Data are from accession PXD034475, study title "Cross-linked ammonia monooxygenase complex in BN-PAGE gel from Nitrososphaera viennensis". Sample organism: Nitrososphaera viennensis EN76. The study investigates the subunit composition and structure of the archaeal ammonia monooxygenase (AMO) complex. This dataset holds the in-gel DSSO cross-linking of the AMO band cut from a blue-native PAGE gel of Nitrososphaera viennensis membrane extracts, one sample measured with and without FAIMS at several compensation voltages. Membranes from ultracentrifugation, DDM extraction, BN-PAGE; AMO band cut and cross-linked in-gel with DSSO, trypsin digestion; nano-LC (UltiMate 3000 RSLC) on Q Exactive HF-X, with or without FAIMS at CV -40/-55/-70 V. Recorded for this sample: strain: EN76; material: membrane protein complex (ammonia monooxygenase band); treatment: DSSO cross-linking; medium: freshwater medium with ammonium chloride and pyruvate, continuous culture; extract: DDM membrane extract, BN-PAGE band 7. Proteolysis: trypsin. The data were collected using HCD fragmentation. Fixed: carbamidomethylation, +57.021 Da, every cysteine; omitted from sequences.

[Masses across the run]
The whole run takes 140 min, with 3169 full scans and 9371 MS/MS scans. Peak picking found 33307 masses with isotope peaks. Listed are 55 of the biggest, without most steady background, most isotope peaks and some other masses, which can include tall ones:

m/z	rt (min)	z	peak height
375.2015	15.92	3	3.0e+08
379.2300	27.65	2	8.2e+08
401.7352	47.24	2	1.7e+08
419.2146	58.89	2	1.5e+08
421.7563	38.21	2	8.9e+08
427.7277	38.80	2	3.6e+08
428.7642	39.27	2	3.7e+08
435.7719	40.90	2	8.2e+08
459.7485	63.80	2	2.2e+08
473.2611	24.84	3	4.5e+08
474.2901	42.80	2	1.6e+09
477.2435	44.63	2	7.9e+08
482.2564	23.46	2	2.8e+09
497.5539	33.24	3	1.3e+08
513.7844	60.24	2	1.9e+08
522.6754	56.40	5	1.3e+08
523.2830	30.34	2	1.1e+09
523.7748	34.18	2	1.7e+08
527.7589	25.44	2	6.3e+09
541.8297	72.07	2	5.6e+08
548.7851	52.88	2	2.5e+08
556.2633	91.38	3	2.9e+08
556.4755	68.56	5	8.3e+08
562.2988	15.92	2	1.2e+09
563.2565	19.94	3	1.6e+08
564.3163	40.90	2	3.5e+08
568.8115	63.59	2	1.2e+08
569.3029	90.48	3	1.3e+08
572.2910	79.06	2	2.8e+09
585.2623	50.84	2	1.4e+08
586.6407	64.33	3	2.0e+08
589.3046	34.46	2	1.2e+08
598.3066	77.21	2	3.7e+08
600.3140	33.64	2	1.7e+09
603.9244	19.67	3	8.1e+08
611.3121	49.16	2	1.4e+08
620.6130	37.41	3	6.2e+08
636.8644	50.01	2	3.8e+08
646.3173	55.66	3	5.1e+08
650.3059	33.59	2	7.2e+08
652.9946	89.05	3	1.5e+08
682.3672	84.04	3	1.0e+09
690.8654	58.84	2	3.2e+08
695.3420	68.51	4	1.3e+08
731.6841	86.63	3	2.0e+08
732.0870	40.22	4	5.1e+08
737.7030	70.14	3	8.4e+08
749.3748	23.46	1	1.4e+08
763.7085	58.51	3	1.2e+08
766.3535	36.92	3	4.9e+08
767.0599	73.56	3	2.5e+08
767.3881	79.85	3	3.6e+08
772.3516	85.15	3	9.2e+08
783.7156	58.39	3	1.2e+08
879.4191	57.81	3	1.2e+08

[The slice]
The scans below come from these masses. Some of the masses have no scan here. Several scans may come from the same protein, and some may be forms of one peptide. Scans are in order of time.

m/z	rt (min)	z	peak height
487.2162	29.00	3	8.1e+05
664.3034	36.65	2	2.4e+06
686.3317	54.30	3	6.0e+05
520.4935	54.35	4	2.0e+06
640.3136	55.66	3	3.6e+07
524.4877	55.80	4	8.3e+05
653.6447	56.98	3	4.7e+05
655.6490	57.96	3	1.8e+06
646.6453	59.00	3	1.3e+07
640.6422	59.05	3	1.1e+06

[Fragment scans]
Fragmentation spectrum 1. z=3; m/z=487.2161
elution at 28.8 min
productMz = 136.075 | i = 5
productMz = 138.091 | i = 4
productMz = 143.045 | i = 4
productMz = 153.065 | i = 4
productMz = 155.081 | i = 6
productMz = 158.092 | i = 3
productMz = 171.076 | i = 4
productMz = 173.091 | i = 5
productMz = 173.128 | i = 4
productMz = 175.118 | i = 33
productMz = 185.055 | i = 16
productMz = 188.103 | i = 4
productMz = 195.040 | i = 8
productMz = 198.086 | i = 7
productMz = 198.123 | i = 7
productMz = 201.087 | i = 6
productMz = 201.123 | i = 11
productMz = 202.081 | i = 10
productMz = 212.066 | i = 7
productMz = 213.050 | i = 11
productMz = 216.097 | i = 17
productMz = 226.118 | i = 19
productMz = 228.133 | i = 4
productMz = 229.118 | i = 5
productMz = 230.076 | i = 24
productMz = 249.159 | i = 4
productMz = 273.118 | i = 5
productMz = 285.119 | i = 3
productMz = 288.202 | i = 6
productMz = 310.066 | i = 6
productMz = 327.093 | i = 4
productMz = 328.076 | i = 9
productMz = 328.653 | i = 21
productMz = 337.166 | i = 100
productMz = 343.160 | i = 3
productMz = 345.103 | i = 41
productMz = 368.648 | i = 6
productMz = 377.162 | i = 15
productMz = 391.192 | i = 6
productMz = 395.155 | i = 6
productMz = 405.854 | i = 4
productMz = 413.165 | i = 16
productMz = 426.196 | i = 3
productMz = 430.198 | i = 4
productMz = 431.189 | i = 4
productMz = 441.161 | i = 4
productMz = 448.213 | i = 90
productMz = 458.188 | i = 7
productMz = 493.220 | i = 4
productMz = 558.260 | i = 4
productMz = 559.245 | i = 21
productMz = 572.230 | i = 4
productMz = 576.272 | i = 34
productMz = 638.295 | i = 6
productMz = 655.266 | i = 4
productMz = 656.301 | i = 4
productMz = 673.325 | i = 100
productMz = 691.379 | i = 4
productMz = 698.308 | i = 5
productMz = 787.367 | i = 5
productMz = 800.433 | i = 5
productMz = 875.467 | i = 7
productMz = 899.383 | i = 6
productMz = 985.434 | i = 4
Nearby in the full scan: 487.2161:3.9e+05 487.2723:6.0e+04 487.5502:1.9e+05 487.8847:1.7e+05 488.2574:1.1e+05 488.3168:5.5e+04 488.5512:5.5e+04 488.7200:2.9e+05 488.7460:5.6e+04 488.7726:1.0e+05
Putative peptide: DNDLNTNPQGTDR
Conf.: very strong, 99%
Peak annotations:
mz,ion
175.118,y1
391.192,y3
448.213,y4
576.272,y5
673.325,y6
337.166,y6++
787.367,y7
230.076,b2
345.103,b3
458.188,b4
572.230,b5
158.092,y1-NH3
273.118,y2-NH3
430.198,y4-H2O
431.189,y4-NH3
216.097,y4-NH3++
558.260,y5-H2O
559.245,y5-NH3
656.301,y6-NH3
328.653,y6-NH3++
985.434,y9-NH3
493.220,y9-NH3++
212.066,b2-H2O
213.050,b2-NH3
327.093,b3-H2O
328.076,b3-NH3
441.161,b4-NH3
655.266,b6-H2O
202.081,a2
198.123,PQ-CO internal
201.123,DL-CO internal
226.118,PQ internal
228.133,LN internal
229.118,DL internal
343.160,NDL internal

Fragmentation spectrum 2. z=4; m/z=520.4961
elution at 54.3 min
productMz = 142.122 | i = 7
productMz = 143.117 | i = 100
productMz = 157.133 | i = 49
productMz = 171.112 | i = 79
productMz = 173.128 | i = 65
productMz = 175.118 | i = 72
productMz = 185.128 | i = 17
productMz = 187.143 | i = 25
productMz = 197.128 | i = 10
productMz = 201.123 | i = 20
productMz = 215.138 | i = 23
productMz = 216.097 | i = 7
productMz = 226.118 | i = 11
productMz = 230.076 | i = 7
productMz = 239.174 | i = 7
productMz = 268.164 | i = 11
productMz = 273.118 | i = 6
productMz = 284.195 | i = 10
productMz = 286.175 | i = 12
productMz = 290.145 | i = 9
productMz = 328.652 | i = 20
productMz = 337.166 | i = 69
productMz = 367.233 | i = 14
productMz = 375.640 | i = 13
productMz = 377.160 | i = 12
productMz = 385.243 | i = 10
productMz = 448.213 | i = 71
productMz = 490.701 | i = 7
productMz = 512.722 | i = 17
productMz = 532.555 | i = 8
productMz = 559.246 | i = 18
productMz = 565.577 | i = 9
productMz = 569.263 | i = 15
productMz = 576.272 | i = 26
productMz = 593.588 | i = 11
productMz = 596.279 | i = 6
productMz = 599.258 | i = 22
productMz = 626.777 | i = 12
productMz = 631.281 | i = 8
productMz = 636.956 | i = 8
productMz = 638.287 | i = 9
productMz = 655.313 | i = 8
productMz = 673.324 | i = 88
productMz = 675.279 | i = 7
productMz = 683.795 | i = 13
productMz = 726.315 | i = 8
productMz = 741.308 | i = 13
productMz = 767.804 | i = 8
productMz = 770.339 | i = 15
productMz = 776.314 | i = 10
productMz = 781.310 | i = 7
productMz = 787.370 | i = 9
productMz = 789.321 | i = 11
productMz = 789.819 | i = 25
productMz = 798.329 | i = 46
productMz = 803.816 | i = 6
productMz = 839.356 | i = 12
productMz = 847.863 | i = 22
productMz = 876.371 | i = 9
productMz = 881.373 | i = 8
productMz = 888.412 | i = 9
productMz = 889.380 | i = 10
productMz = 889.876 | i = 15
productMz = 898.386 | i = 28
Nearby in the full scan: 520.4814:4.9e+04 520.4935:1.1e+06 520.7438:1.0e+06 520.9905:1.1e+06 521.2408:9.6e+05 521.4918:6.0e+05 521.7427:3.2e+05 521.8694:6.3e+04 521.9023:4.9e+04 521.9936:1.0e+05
Putative peptide: not identified

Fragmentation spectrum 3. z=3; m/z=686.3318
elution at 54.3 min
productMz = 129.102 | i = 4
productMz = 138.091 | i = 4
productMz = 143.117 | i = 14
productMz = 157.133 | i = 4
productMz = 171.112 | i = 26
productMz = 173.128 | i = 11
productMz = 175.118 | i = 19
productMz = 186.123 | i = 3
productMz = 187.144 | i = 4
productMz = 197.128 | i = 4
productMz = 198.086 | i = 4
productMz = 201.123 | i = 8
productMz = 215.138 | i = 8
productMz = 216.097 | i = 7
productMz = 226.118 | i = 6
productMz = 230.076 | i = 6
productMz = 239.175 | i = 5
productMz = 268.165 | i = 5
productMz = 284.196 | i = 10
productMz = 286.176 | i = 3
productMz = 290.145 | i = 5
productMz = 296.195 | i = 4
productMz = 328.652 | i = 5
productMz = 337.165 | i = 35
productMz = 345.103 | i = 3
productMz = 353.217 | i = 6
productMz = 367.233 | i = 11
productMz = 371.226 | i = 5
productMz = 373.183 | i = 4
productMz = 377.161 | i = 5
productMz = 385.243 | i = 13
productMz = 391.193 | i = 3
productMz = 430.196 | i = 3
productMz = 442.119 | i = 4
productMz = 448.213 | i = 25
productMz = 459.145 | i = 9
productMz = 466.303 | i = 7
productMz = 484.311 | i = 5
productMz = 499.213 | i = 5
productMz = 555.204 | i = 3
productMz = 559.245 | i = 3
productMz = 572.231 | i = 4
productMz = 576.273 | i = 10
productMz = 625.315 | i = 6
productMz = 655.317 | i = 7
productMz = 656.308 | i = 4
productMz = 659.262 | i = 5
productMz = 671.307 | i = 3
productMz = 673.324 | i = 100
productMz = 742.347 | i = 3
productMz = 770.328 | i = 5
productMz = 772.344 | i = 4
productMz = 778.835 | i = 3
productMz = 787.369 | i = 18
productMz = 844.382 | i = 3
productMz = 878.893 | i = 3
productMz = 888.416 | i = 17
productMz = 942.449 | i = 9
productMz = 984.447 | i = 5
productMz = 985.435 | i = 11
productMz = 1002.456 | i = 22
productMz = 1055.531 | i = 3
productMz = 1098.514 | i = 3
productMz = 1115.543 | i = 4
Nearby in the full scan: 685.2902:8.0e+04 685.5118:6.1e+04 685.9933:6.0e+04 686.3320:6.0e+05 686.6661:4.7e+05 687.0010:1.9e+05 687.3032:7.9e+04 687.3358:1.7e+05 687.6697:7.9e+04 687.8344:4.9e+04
Against scan 1, the neutral mass is about 597.35 Da heavier. Recurring here: that scan's y1, y3, y4, y5, y6, y6++ and y7. Moved by the same mass: that scan's b3 to 942.449 (b9 here), b4 to 1055.531 (b10 here).
Putative peptide: VAITVNDNDLNTNPQGTDR
Conf.: very strong, 99%
Peak annotations:
mz,ion
175.118,y1
290.145,y2
391.193,y3
448.213,y4
576.273,y5
673.324,y6
337.165,y6++
787.369,y7
888.416,y8
1002.456,y9
1115.543,y10
171.112,b2
284.196,b3
385.243,b4
484.311,b5
942.449,b9
1055.531,b10
373.183,y3-H2O
216.097,y4-NH3++
559.245,y5-NH3
655.317,y6-H2O
328.652,y6-NH3++
984.447,y9-H2O
985.435,y9-NH3
1098.514,y10-NH3
778.835,y14-NH3++
878.893,y16-NH3++
367.233,b4-H2O
466.303,b5-H2O
143.117,a2
173.128,TV-CO internal
187.144,IT-CO internal
197.128,IT-H2O internal
201.123,TV internal
215.138,IT internal
226.118,PQ internal
230.076,ND internal
268.165,AIT-H2O internal
286.176,AIT internal
345.103,DND internal
459.145,NDND internal
499.213,PQGTD internal

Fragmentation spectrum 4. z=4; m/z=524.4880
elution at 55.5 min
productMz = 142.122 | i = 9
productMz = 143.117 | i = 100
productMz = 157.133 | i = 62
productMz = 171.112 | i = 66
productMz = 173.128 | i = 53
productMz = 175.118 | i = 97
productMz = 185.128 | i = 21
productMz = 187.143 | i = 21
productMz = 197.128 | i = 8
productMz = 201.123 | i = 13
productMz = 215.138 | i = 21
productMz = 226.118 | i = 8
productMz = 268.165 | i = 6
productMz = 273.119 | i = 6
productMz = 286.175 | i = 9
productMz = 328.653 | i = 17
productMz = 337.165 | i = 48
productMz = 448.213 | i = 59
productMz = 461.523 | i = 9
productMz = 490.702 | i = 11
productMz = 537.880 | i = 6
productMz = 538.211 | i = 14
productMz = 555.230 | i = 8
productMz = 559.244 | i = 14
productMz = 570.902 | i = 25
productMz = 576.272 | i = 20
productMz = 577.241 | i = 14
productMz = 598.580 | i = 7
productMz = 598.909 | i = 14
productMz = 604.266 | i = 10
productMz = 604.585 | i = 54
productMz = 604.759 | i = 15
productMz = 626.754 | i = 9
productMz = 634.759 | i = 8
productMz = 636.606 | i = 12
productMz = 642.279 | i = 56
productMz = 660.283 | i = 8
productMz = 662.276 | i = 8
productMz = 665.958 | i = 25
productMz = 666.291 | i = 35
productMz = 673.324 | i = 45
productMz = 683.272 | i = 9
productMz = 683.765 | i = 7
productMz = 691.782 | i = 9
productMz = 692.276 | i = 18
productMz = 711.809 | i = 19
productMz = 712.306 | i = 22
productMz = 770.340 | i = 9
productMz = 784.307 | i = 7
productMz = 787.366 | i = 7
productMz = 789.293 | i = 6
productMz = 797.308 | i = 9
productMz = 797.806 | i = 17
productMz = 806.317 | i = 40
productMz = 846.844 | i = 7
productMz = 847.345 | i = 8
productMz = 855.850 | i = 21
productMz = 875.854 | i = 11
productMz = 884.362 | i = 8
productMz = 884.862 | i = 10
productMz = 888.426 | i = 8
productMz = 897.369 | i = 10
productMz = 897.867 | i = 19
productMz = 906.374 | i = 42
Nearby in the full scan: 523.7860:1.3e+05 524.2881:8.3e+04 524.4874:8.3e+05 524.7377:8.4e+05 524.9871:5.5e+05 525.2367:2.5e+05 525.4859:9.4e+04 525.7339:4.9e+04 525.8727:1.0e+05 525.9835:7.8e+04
Against scan 3, this peptide measures about 37.95 Da heavier. Recurring here: that scan's b2, y1, y4, y5, y6, y6++ and y7.
Putative peptide: VAITVNDNDLNTNPQGTDR, carrying a calcium ion in place of two protons (+37.947 Da) at an undetermined site
Conf.: strong, 90%
Peak annotations:
mz,ion
175.118,y1
448.213,y4
576.272,y5
673.324,y6
337.165,y6++
787.366,y7
634.759,y11++
691.782,y12++
806.317,y14++
855.850,y15++
906.374,y16++
171.112,b2
273.119,y2-NH3
559.244,y5-NH3
328.653,y6-NH3++
770.340,y7-NH3
683.272,y12-NH3++
797.308,y14-H2O++
797.806,y14-NH3++
846.844,y15-H2O++
897.369,y16-H2O++
897.867,y16-NH3++
143.117,a2
157.133,AI-CO internal
173.128,TV-CO internal
185.128,AI internal
187.143,IT-CO internal
197.128,IT-H2O internal
201.123,TV internal
215.138,IT internal
226.118,PQ internal
268.165,AIT-H2O internal
286.175,AIT internal
847.345,y15-H2O++ 13C

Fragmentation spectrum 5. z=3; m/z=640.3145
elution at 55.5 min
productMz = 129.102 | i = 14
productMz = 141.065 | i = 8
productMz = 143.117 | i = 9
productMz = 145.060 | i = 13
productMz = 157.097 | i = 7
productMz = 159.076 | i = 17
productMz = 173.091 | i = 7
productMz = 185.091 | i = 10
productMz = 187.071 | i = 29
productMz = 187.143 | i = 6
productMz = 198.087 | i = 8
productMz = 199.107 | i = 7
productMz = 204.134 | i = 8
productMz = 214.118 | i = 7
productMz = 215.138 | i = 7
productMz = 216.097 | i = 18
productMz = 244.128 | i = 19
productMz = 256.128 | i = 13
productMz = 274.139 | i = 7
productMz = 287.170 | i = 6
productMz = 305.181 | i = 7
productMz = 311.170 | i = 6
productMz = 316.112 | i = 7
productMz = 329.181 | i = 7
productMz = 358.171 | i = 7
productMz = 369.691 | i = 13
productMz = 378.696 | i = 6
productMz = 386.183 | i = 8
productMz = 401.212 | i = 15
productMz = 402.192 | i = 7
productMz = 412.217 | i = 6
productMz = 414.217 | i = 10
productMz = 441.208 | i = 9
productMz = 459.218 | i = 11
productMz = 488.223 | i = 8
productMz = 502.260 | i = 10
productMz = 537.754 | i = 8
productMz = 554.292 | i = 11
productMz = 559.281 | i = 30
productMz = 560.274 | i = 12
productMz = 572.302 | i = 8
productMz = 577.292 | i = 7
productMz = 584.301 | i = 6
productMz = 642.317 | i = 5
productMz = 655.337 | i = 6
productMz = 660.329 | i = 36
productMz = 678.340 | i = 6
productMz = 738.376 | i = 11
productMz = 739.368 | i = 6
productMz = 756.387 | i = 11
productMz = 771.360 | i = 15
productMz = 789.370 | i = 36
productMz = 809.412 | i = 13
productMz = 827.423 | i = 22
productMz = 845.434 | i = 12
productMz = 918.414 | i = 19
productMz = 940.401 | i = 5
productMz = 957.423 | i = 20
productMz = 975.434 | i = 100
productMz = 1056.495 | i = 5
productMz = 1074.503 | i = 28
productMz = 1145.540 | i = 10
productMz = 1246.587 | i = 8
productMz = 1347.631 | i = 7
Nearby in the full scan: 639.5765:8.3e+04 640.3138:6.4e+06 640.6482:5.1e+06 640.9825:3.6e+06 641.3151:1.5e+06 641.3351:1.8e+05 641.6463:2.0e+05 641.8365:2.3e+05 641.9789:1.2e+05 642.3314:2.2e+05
Putative peptide: no reliable match

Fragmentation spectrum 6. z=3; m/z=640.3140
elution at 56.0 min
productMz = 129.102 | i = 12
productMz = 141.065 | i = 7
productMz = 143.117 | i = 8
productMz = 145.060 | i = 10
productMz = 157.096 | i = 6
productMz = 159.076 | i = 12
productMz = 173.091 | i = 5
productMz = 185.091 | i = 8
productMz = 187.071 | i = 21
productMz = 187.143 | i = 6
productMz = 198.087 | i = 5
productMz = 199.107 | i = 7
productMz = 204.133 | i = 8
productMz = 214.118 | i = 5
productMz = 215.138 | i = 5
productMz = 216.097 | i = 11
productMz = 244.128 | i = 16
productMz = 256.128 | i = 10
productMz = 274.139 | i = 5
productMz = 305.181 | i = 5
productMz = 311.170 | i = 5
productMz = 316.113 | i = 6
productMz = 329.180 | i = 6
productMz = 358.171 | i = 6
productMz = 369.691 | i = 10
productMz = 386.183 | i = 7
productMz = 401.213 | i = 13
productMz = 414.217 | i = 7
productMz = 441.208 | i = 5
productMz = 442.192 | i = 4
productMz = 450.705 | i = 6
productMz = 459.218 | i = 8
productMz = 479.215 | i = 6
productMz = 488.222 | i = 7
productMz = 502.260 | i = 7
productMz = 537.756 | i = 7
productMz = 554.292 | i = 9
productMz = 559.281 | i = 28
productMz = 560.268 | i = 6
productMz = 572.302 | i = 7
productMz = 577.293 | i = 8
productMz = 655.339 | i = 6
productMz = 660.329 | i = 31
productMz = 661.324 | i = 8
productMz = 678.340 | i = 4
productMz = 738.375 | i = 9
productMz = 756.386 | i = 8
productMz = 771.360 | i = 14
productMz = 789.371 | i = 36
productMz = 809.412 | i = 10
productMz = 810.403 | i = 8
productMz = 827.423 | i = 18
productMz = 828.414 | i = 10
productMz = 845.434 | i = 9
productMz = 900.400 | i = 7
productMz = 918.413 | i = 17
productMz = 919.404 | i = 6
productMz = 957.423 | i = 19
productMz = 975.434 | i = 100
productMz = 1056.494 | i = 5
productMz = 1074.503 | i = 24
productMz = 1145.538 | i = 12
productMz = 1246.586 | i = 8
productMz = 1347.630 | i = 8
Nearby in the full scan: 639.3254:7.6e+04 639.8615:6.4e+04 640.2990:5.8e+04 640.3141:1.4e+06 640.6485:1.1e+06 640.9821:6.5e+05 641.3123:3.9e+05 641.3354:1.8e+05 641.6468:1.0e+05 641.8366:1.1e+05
Putative peptide: unidentified

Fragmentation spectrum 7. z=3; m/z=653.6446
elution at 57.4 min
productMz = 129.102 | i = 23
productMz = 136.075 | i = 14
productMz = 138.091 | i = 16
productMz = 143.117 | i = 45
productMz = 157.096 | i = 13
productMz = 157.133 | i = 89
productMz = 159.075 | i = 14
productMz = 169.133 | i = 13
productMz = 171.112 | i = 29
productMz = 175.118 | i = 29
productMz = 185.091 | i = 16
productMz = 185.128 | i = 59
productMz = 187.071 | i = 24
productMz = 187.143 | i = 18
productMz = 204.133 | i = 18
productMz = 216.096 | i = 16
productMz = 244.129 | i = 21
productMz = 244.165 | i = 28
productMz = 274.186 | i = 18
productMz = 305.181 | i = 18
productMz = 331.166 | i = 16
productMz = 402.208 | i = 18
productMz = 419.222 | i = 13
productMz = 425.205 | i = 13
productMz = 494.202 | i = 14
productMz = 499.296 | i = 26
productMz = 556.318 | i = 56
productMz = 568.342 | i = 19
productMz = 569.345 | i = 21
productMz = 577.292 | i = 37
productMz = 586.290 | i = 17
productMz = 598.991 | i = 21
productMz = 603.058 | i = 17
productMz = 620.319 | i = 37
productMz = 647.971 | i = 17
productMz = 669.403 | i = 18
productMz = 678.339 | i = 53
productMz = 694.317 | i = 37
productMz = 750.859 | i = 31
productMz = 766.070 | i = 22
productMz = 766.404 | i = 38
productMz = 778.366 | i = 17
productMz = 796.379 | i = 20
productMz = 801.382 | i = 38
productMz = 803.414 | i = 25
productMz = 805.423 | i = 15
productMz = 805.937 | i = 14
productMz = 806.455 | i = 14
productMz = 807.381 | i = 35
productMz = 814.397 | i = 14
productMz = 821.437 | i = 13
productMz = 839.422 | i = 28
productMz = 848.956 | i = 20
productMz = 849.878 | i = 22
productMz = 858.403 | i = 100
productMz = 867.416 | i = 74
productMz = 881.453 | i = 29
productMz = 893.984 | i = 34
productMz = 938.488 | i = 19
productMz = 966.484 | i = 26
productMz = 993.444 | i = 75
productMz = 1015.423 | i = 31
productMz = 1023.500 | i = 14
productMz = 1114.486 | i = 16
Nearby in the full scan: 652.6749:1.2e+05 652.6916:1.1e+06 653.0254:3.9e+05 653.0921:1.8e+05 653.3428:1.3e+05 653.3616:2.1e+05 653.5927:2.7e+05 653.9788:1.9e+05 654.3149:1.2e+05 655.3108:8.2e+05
Putative peptide: not identified

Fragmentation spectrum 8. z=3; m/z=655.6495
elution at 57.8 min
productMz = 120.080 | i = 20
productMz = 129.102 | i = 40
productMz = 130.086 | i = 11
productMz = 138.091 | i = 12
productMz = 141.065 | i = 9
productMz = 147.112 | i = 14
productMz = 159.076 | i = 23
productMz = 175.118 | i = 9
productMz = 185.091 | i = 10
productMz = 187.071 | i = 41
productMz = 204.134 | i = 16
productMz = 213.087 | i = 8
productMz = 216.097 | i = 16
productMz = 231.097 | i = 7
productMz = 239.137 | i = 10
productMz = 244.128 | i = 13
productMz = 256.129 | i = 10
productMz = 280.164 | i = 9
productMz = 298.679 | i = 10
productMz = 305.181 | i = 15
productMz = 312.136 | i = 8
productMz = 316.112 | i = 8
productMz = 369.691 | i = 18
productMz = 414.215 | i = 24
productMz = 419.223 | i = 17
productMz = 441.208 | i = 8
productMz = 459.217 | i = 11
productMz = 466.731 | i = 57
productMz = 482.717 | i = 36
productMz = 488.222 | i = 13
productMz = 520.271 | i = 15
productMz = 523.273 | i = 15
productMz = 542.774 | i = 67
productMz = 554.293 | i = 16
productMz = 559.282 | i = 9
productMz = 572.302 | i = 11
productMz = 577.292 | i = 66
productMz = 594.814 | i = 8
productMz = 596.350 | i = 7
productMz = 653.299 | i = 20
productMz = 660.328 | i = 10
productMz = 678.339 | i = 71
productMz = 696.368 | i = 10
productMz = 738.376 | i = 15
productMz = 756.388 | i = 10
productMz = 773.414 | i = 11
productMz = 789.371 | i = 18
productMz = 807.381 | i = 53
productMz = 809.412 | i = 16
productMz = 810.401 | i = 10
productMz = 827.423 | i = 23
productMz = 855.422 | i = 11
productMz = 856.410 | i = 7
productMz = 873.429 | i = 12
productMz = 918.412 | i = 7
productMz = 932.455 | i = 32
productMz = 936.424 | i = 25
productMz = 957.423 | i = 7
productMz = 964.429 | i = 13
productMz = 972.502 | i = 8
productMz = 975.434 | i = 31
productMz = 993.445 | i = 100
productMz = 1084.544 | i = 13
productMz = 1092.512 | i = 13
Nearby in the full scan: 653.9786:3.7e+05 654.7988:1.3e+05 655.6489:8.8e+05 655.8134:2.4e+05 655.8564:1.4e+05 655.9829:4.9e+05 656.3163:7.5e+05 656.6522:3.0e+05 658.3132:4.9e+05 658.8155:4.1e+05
Putative peptide: SGVNTLTT(fo)AVGEETGTNTGK
Conf.: weak, 40%
Next best: SGVNTLT(fo)TAVGEETGTNTGK, weak, 40%; none of these, very weak, 20%
Localization is not certain.
Peak annotations under the best match:
mz,ion
147.112,y1
204.134,y2
305.181,y3
419.223,y4
520.271,y5
577.292,y6
678.339,y7
807.381,y8
936.424,y9
993.445,y10
1092.512,y11
244.128,b3
459.217,b5
572.302,b6
873.429,b9
972.502,b10
129.102,y1-H2O
130.086,y1-NH3
559.282,y6-H2O
660.328,y7-H2O
789.371,y8-H2O
918.412,y9-H2O
975.434,y10-H2O
488.222,y10-H2O++
441.208,b5-H2O
554.293,b6-H2O
855.422,b9-H2O
856.410,b9-NH3
141.065,TG-H2O internal
159.076,TG internal
187.071,GE internal
213.087,TT(fo)-H2O internal
216.097,NT internal
231.097,TT(fo) internal
316.112,GEE internal

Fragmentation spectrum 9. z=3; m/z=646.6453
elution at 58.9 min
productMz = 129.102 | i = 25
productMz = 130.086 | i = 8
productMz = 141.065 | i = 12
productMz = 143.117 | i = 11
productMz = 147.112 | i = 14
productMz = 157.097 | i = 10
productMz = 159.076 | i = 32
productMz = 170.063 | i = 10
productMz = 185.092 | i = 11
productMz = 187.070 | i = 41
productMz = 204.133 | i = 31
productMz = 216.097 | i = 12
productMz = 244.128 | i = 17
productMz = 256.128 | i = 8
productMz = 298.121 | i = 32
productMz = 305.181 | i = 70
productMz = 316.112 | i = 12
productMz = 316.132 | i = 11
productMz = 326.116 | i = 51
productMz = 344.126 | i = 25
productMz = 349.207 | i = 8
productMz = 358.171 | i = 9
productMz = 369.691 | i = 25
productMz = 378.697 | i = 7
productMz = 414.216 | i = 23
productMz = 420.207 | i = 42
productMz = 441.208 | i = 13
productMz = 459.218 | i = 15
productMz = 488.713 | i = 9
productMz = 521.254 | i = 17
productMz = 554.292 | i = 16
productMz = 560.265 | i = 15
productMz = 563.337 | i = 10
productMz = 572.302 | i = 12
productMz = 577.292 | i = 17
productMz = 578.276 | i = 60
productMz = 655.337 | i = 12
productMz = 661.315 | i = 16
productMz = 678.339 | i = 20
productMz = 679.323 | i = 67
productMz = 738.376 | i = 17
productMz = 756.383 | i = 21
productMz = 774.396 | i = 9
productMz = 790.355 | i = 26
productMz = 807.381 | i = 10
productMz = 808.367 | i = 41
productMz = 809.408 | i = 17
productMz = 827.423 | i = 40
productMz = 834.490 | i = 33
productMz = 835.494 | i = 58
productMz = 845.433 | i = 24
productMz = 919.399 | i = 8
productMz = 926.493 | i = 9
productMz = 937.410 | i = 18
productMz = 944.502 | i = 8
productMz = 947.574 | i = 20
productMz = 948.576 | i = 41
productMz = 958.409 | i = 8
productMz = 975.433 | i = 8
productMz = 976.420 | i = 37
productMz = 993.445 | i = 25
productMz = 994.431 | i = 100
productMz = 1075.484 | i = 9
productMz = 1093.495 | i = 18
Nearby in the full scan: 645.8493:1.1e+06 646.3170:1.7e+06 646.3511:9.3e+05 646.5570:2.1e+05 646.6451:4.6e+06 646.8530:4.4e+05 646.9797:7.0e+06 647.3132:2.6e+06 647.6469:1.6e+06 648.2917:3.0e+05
Putative peptide: SGVNTLTTAVGEETGTN(deam)TGK
Conf.: very strong, 99%
Peak annotations:
mz,ion
147.112,y1
204.133,y2
305.181,y3
420.207,y4
521.254,y5
578.276,y6
679.323,y7
808.367,y8
937.410,y9
994.431,y10
1093.495,y11
244.128,b3
358.171,b4
459.218,b5
572.302,b6
774.396,b8
845.433,b9
944.502,b10
129.102,y1-H2O
130.086,y1-NH3
560.265,y6-H2O
661.315,y7-H2O
790.355,y8-H2O
919.399,y9-H2O
976.420,y10-H2O
488.713,y10-H2O++
1075.484,y11-H2O
441.208,b5-H2O
554.292,b6-H2O
655.337,b7-H2O
756.383,b8-H2O
827.423,b9-H2O
926.493,b10-H2O
141.065,TG-H2O internal
157.097,GV internal
159.076,TG internal
187.070,GE internal
216.097,NT internal
316.112,GEE internal

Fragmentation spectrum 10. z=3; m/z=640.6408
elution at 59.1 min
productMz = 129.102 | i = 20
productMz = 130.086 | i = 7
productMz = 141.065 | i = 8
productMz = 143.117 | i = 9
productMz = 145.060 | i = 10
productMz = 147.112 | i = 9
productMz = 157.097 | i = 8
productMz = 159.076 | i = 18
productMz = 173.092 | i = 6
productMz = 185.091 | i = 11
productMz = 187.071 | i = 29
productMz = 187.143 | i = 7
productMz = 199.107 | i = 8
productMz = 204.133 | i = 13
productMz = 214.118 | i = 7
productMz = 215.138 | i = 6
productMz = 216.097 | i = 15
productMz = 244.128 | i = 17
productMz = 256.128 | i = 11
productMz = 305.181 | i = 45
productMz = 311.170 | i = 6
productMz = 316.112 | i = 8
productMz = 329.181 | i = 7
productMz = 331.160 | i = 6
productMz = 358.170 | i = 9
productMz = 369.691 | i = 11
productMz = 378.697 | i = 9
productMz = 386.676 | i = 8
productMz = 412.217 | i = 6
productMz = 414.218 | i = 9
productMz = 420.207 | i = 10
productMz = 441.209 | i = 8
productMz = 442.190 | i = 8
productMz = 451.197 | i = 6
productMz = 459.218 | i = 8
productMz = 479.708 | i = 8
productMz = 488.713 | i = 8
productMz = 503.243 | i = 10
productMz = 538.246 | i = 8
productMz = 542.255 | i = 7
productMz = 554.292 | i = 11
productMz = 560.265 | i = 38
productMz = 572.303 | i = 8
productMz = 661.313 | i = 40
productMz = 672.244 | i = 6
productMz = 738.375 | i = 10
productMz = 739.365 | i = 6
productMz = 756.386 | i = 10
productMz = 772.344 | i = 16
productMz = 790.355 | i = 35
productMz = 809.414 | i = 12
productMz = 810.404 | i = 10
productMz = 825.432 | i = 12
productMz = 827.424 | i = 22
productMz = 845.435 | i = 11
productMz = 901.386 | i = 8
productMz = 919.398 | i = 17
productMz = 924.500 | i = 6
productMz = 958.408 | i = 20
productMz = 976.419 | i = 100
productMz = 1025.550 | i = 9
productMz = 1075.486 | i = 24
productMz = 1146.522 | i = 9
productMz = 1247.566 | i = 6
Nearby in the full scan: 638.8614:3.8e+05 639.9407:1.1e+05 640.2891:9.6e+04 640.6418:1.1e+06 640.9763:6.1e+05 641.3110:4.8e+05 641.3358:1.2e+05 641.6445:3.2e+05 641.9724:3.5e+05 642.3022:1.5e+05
Against scan 9, this peptide measures about 18.01 Da lighter. Shared peaks include that scan's b3, b4, b5, b6, b9, y1, y2 and y3. Shifted by that mass: that scan's y5 to 503.243, y6 to 560.265, y7 to 661.313, y8 to 790.355, y9 to 919.398.
Putative peptide: SGVNTLTTAVGEETGTN(-nh3)TGK
Conf.: moderate, 75%
Next best: none of these, very weak, 25%
Peak annotations:
mz,ion
147.112,y1
204.133,y2
305.181,y3
503.243,y5
560.265,y6
661.313,y7
331.160,y7++
790.355,y8
919.398,y9
976.419,y10
488.713,y10++
1075.486,y11
538.246,y11++
1146.522,y12
1247.566,y13
145.060,b2
244.128,b3
358.170,b4
459.218,b5
572.303,b6
845.435,b9
129.102,y1-H2O
130.086,y1-NH3
542.255,y6-H2O
772.344,y8-H2O
386.676,y8-H2O++
901.386,y9-H2O
451.197,y9-H2O++
958.408,y10-H2O
479.708,y10-H2O++
441.209,b5-H2O
442.190,b5-NH3
554.292,b6-H2O
756.386,b8-H2O
827.424,b9-H2O
141.065,TG-H2O internal
157.097,GV internal
159.076,TG internal
173.092,TA internal
187.071,GE internal
187.143,TL-CO internal
214.118,VN internal
215.138,TL internal
216.097,NT internal
311.170,NTL-H2O internal
316.112,GEE internal
329.181,NTL internal

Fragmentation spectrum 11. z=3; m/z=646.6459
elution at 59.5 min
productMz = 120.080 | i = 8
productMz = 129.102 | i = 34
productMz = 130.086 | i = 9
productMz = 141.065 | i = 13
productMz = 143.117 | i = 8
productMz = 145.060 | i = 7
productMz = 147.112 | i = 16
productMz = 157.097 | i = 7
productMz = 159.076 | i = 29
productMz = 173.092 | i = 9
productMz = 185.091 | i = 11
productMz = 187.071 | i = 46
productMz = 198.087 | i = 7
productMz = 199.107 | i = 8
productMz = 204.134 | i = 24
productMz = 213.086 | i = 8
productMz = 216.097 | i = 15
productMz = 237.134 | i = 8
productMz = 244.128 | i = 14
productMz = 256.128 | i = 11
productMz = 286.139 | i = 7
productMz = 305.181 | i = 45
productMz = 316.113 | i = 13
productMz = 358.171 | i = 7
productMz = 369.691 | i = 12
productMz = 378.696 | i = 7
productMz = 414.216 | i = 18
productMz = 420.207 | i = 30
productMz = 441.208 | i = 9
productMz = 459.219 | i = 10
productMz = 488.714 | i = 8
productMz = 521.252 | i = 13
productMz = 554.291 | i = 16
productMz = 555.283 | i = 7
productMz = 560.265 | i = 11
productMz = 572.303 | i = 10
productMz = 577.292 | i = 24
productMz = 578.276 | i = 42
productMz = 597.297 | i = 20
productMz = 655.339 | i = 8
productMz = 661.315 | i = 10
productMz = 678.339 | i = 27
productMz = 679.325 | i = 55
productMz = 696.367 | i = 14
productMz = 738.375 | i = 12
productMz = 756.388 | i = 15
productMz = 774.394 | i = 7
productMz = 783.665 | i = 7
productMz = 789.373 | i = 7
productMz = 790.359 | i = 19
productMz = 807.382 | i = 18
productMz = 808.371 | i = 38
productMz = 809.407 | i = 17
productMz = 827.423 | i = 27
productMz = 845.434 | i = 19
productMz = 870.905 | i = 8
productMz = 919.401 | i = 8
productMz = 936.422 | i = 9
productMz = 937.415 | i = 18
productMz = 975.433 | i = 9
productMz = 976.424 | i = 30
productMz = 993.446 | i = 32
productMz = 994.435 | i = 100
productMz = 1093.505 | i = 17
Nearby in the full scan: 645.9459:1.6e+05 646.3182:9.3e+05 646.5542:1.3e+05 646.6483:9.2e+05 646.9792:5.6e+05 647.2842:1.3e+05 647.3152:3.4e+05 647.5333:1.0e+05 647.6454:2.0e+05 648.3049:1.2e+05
The same precursor as scan 9. Recurring here: that scan's y4, y5, y6, y7, y8, y9, y10 and y11.
Putative peptide: SGVNTLTTAVGEETGTN(deam)TGK
Conf.: very strong, 99%
Peak annotations:
mz,ion
147.112,y1
204.134,y2
305.181,y3
420.207,y4
521.252,y5
578.276,y6
679.325,y7
808.371,y8
937.415,y9
994.435,y10
1093.505,y11
145.060,b2
244.128,b3
358.171,b4
459.219,b5
572.303,b6
774.394,b8
845.434,b9
129.102,y1-H2O
130.086,y1-NH3
560.265,y6-H2O
661.315,y7-H2O
790.359,y8-H2O
919.401,y9-H2O
976.424,y10-H2O
488.714,y10-H2O++
441.208,b5-H2O
554.291,b6-H2O
655.339,b7-H2O
756.388,b8-H2O
827.423,b9-H2O
141.065,TG-H2O internal
157.097,GV internal
159.076,TG internal
173.092,TA internal
187.071,GE internal
198.087,NT-H2O internal
216.097,NT internal
286.139,VGE internal
316.113,GEE internal

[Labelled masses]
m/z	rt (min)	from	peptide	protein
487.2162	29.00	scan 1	DNDLNTNPQGTDR	Uncharacterized protein (A0A060HS03)
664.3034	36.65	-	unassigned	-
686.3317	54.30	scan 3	VAITVNDNDLNTNPQGTDR	Uncharacterized protein (A0A060HS03)
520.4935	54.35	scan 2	unassigned	-
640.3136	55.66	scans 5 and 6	unassigned	-
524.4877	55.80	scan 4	VAITVNDNDLNTNPQGTDR + a calcium ion in place of two protons (+37.947 Da) (site open)	Uncharacterized protein (A0A060HS03)
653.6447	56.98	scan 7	unassigned	-
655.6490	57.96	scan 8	SGVNTLTT(fo)AVGEETGTNTGK (only a guess)	Uncharacterized protein (A0A060HS03), if the peptide is right
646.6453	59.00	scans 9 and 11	SGVNTLTTAVGEETGTN(deam)TGK	Uncharacterized protein (A0A060HS03)
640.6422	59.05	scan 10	SGVNTLTTAVGEETGTN(-nh3)TGK (uncertain)	Uncharacterized protein (A0A060HS03), if the peptide is right

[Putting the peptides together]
- Scans 1, 3, 4, 9 and 11: 3 peptides of Uncharacterized protein (NVIE_016740, A0A060HS03). These scans cover residues 849-867 and 882-901 of its 1202 residues. Scans 8 and 10 may belong here too.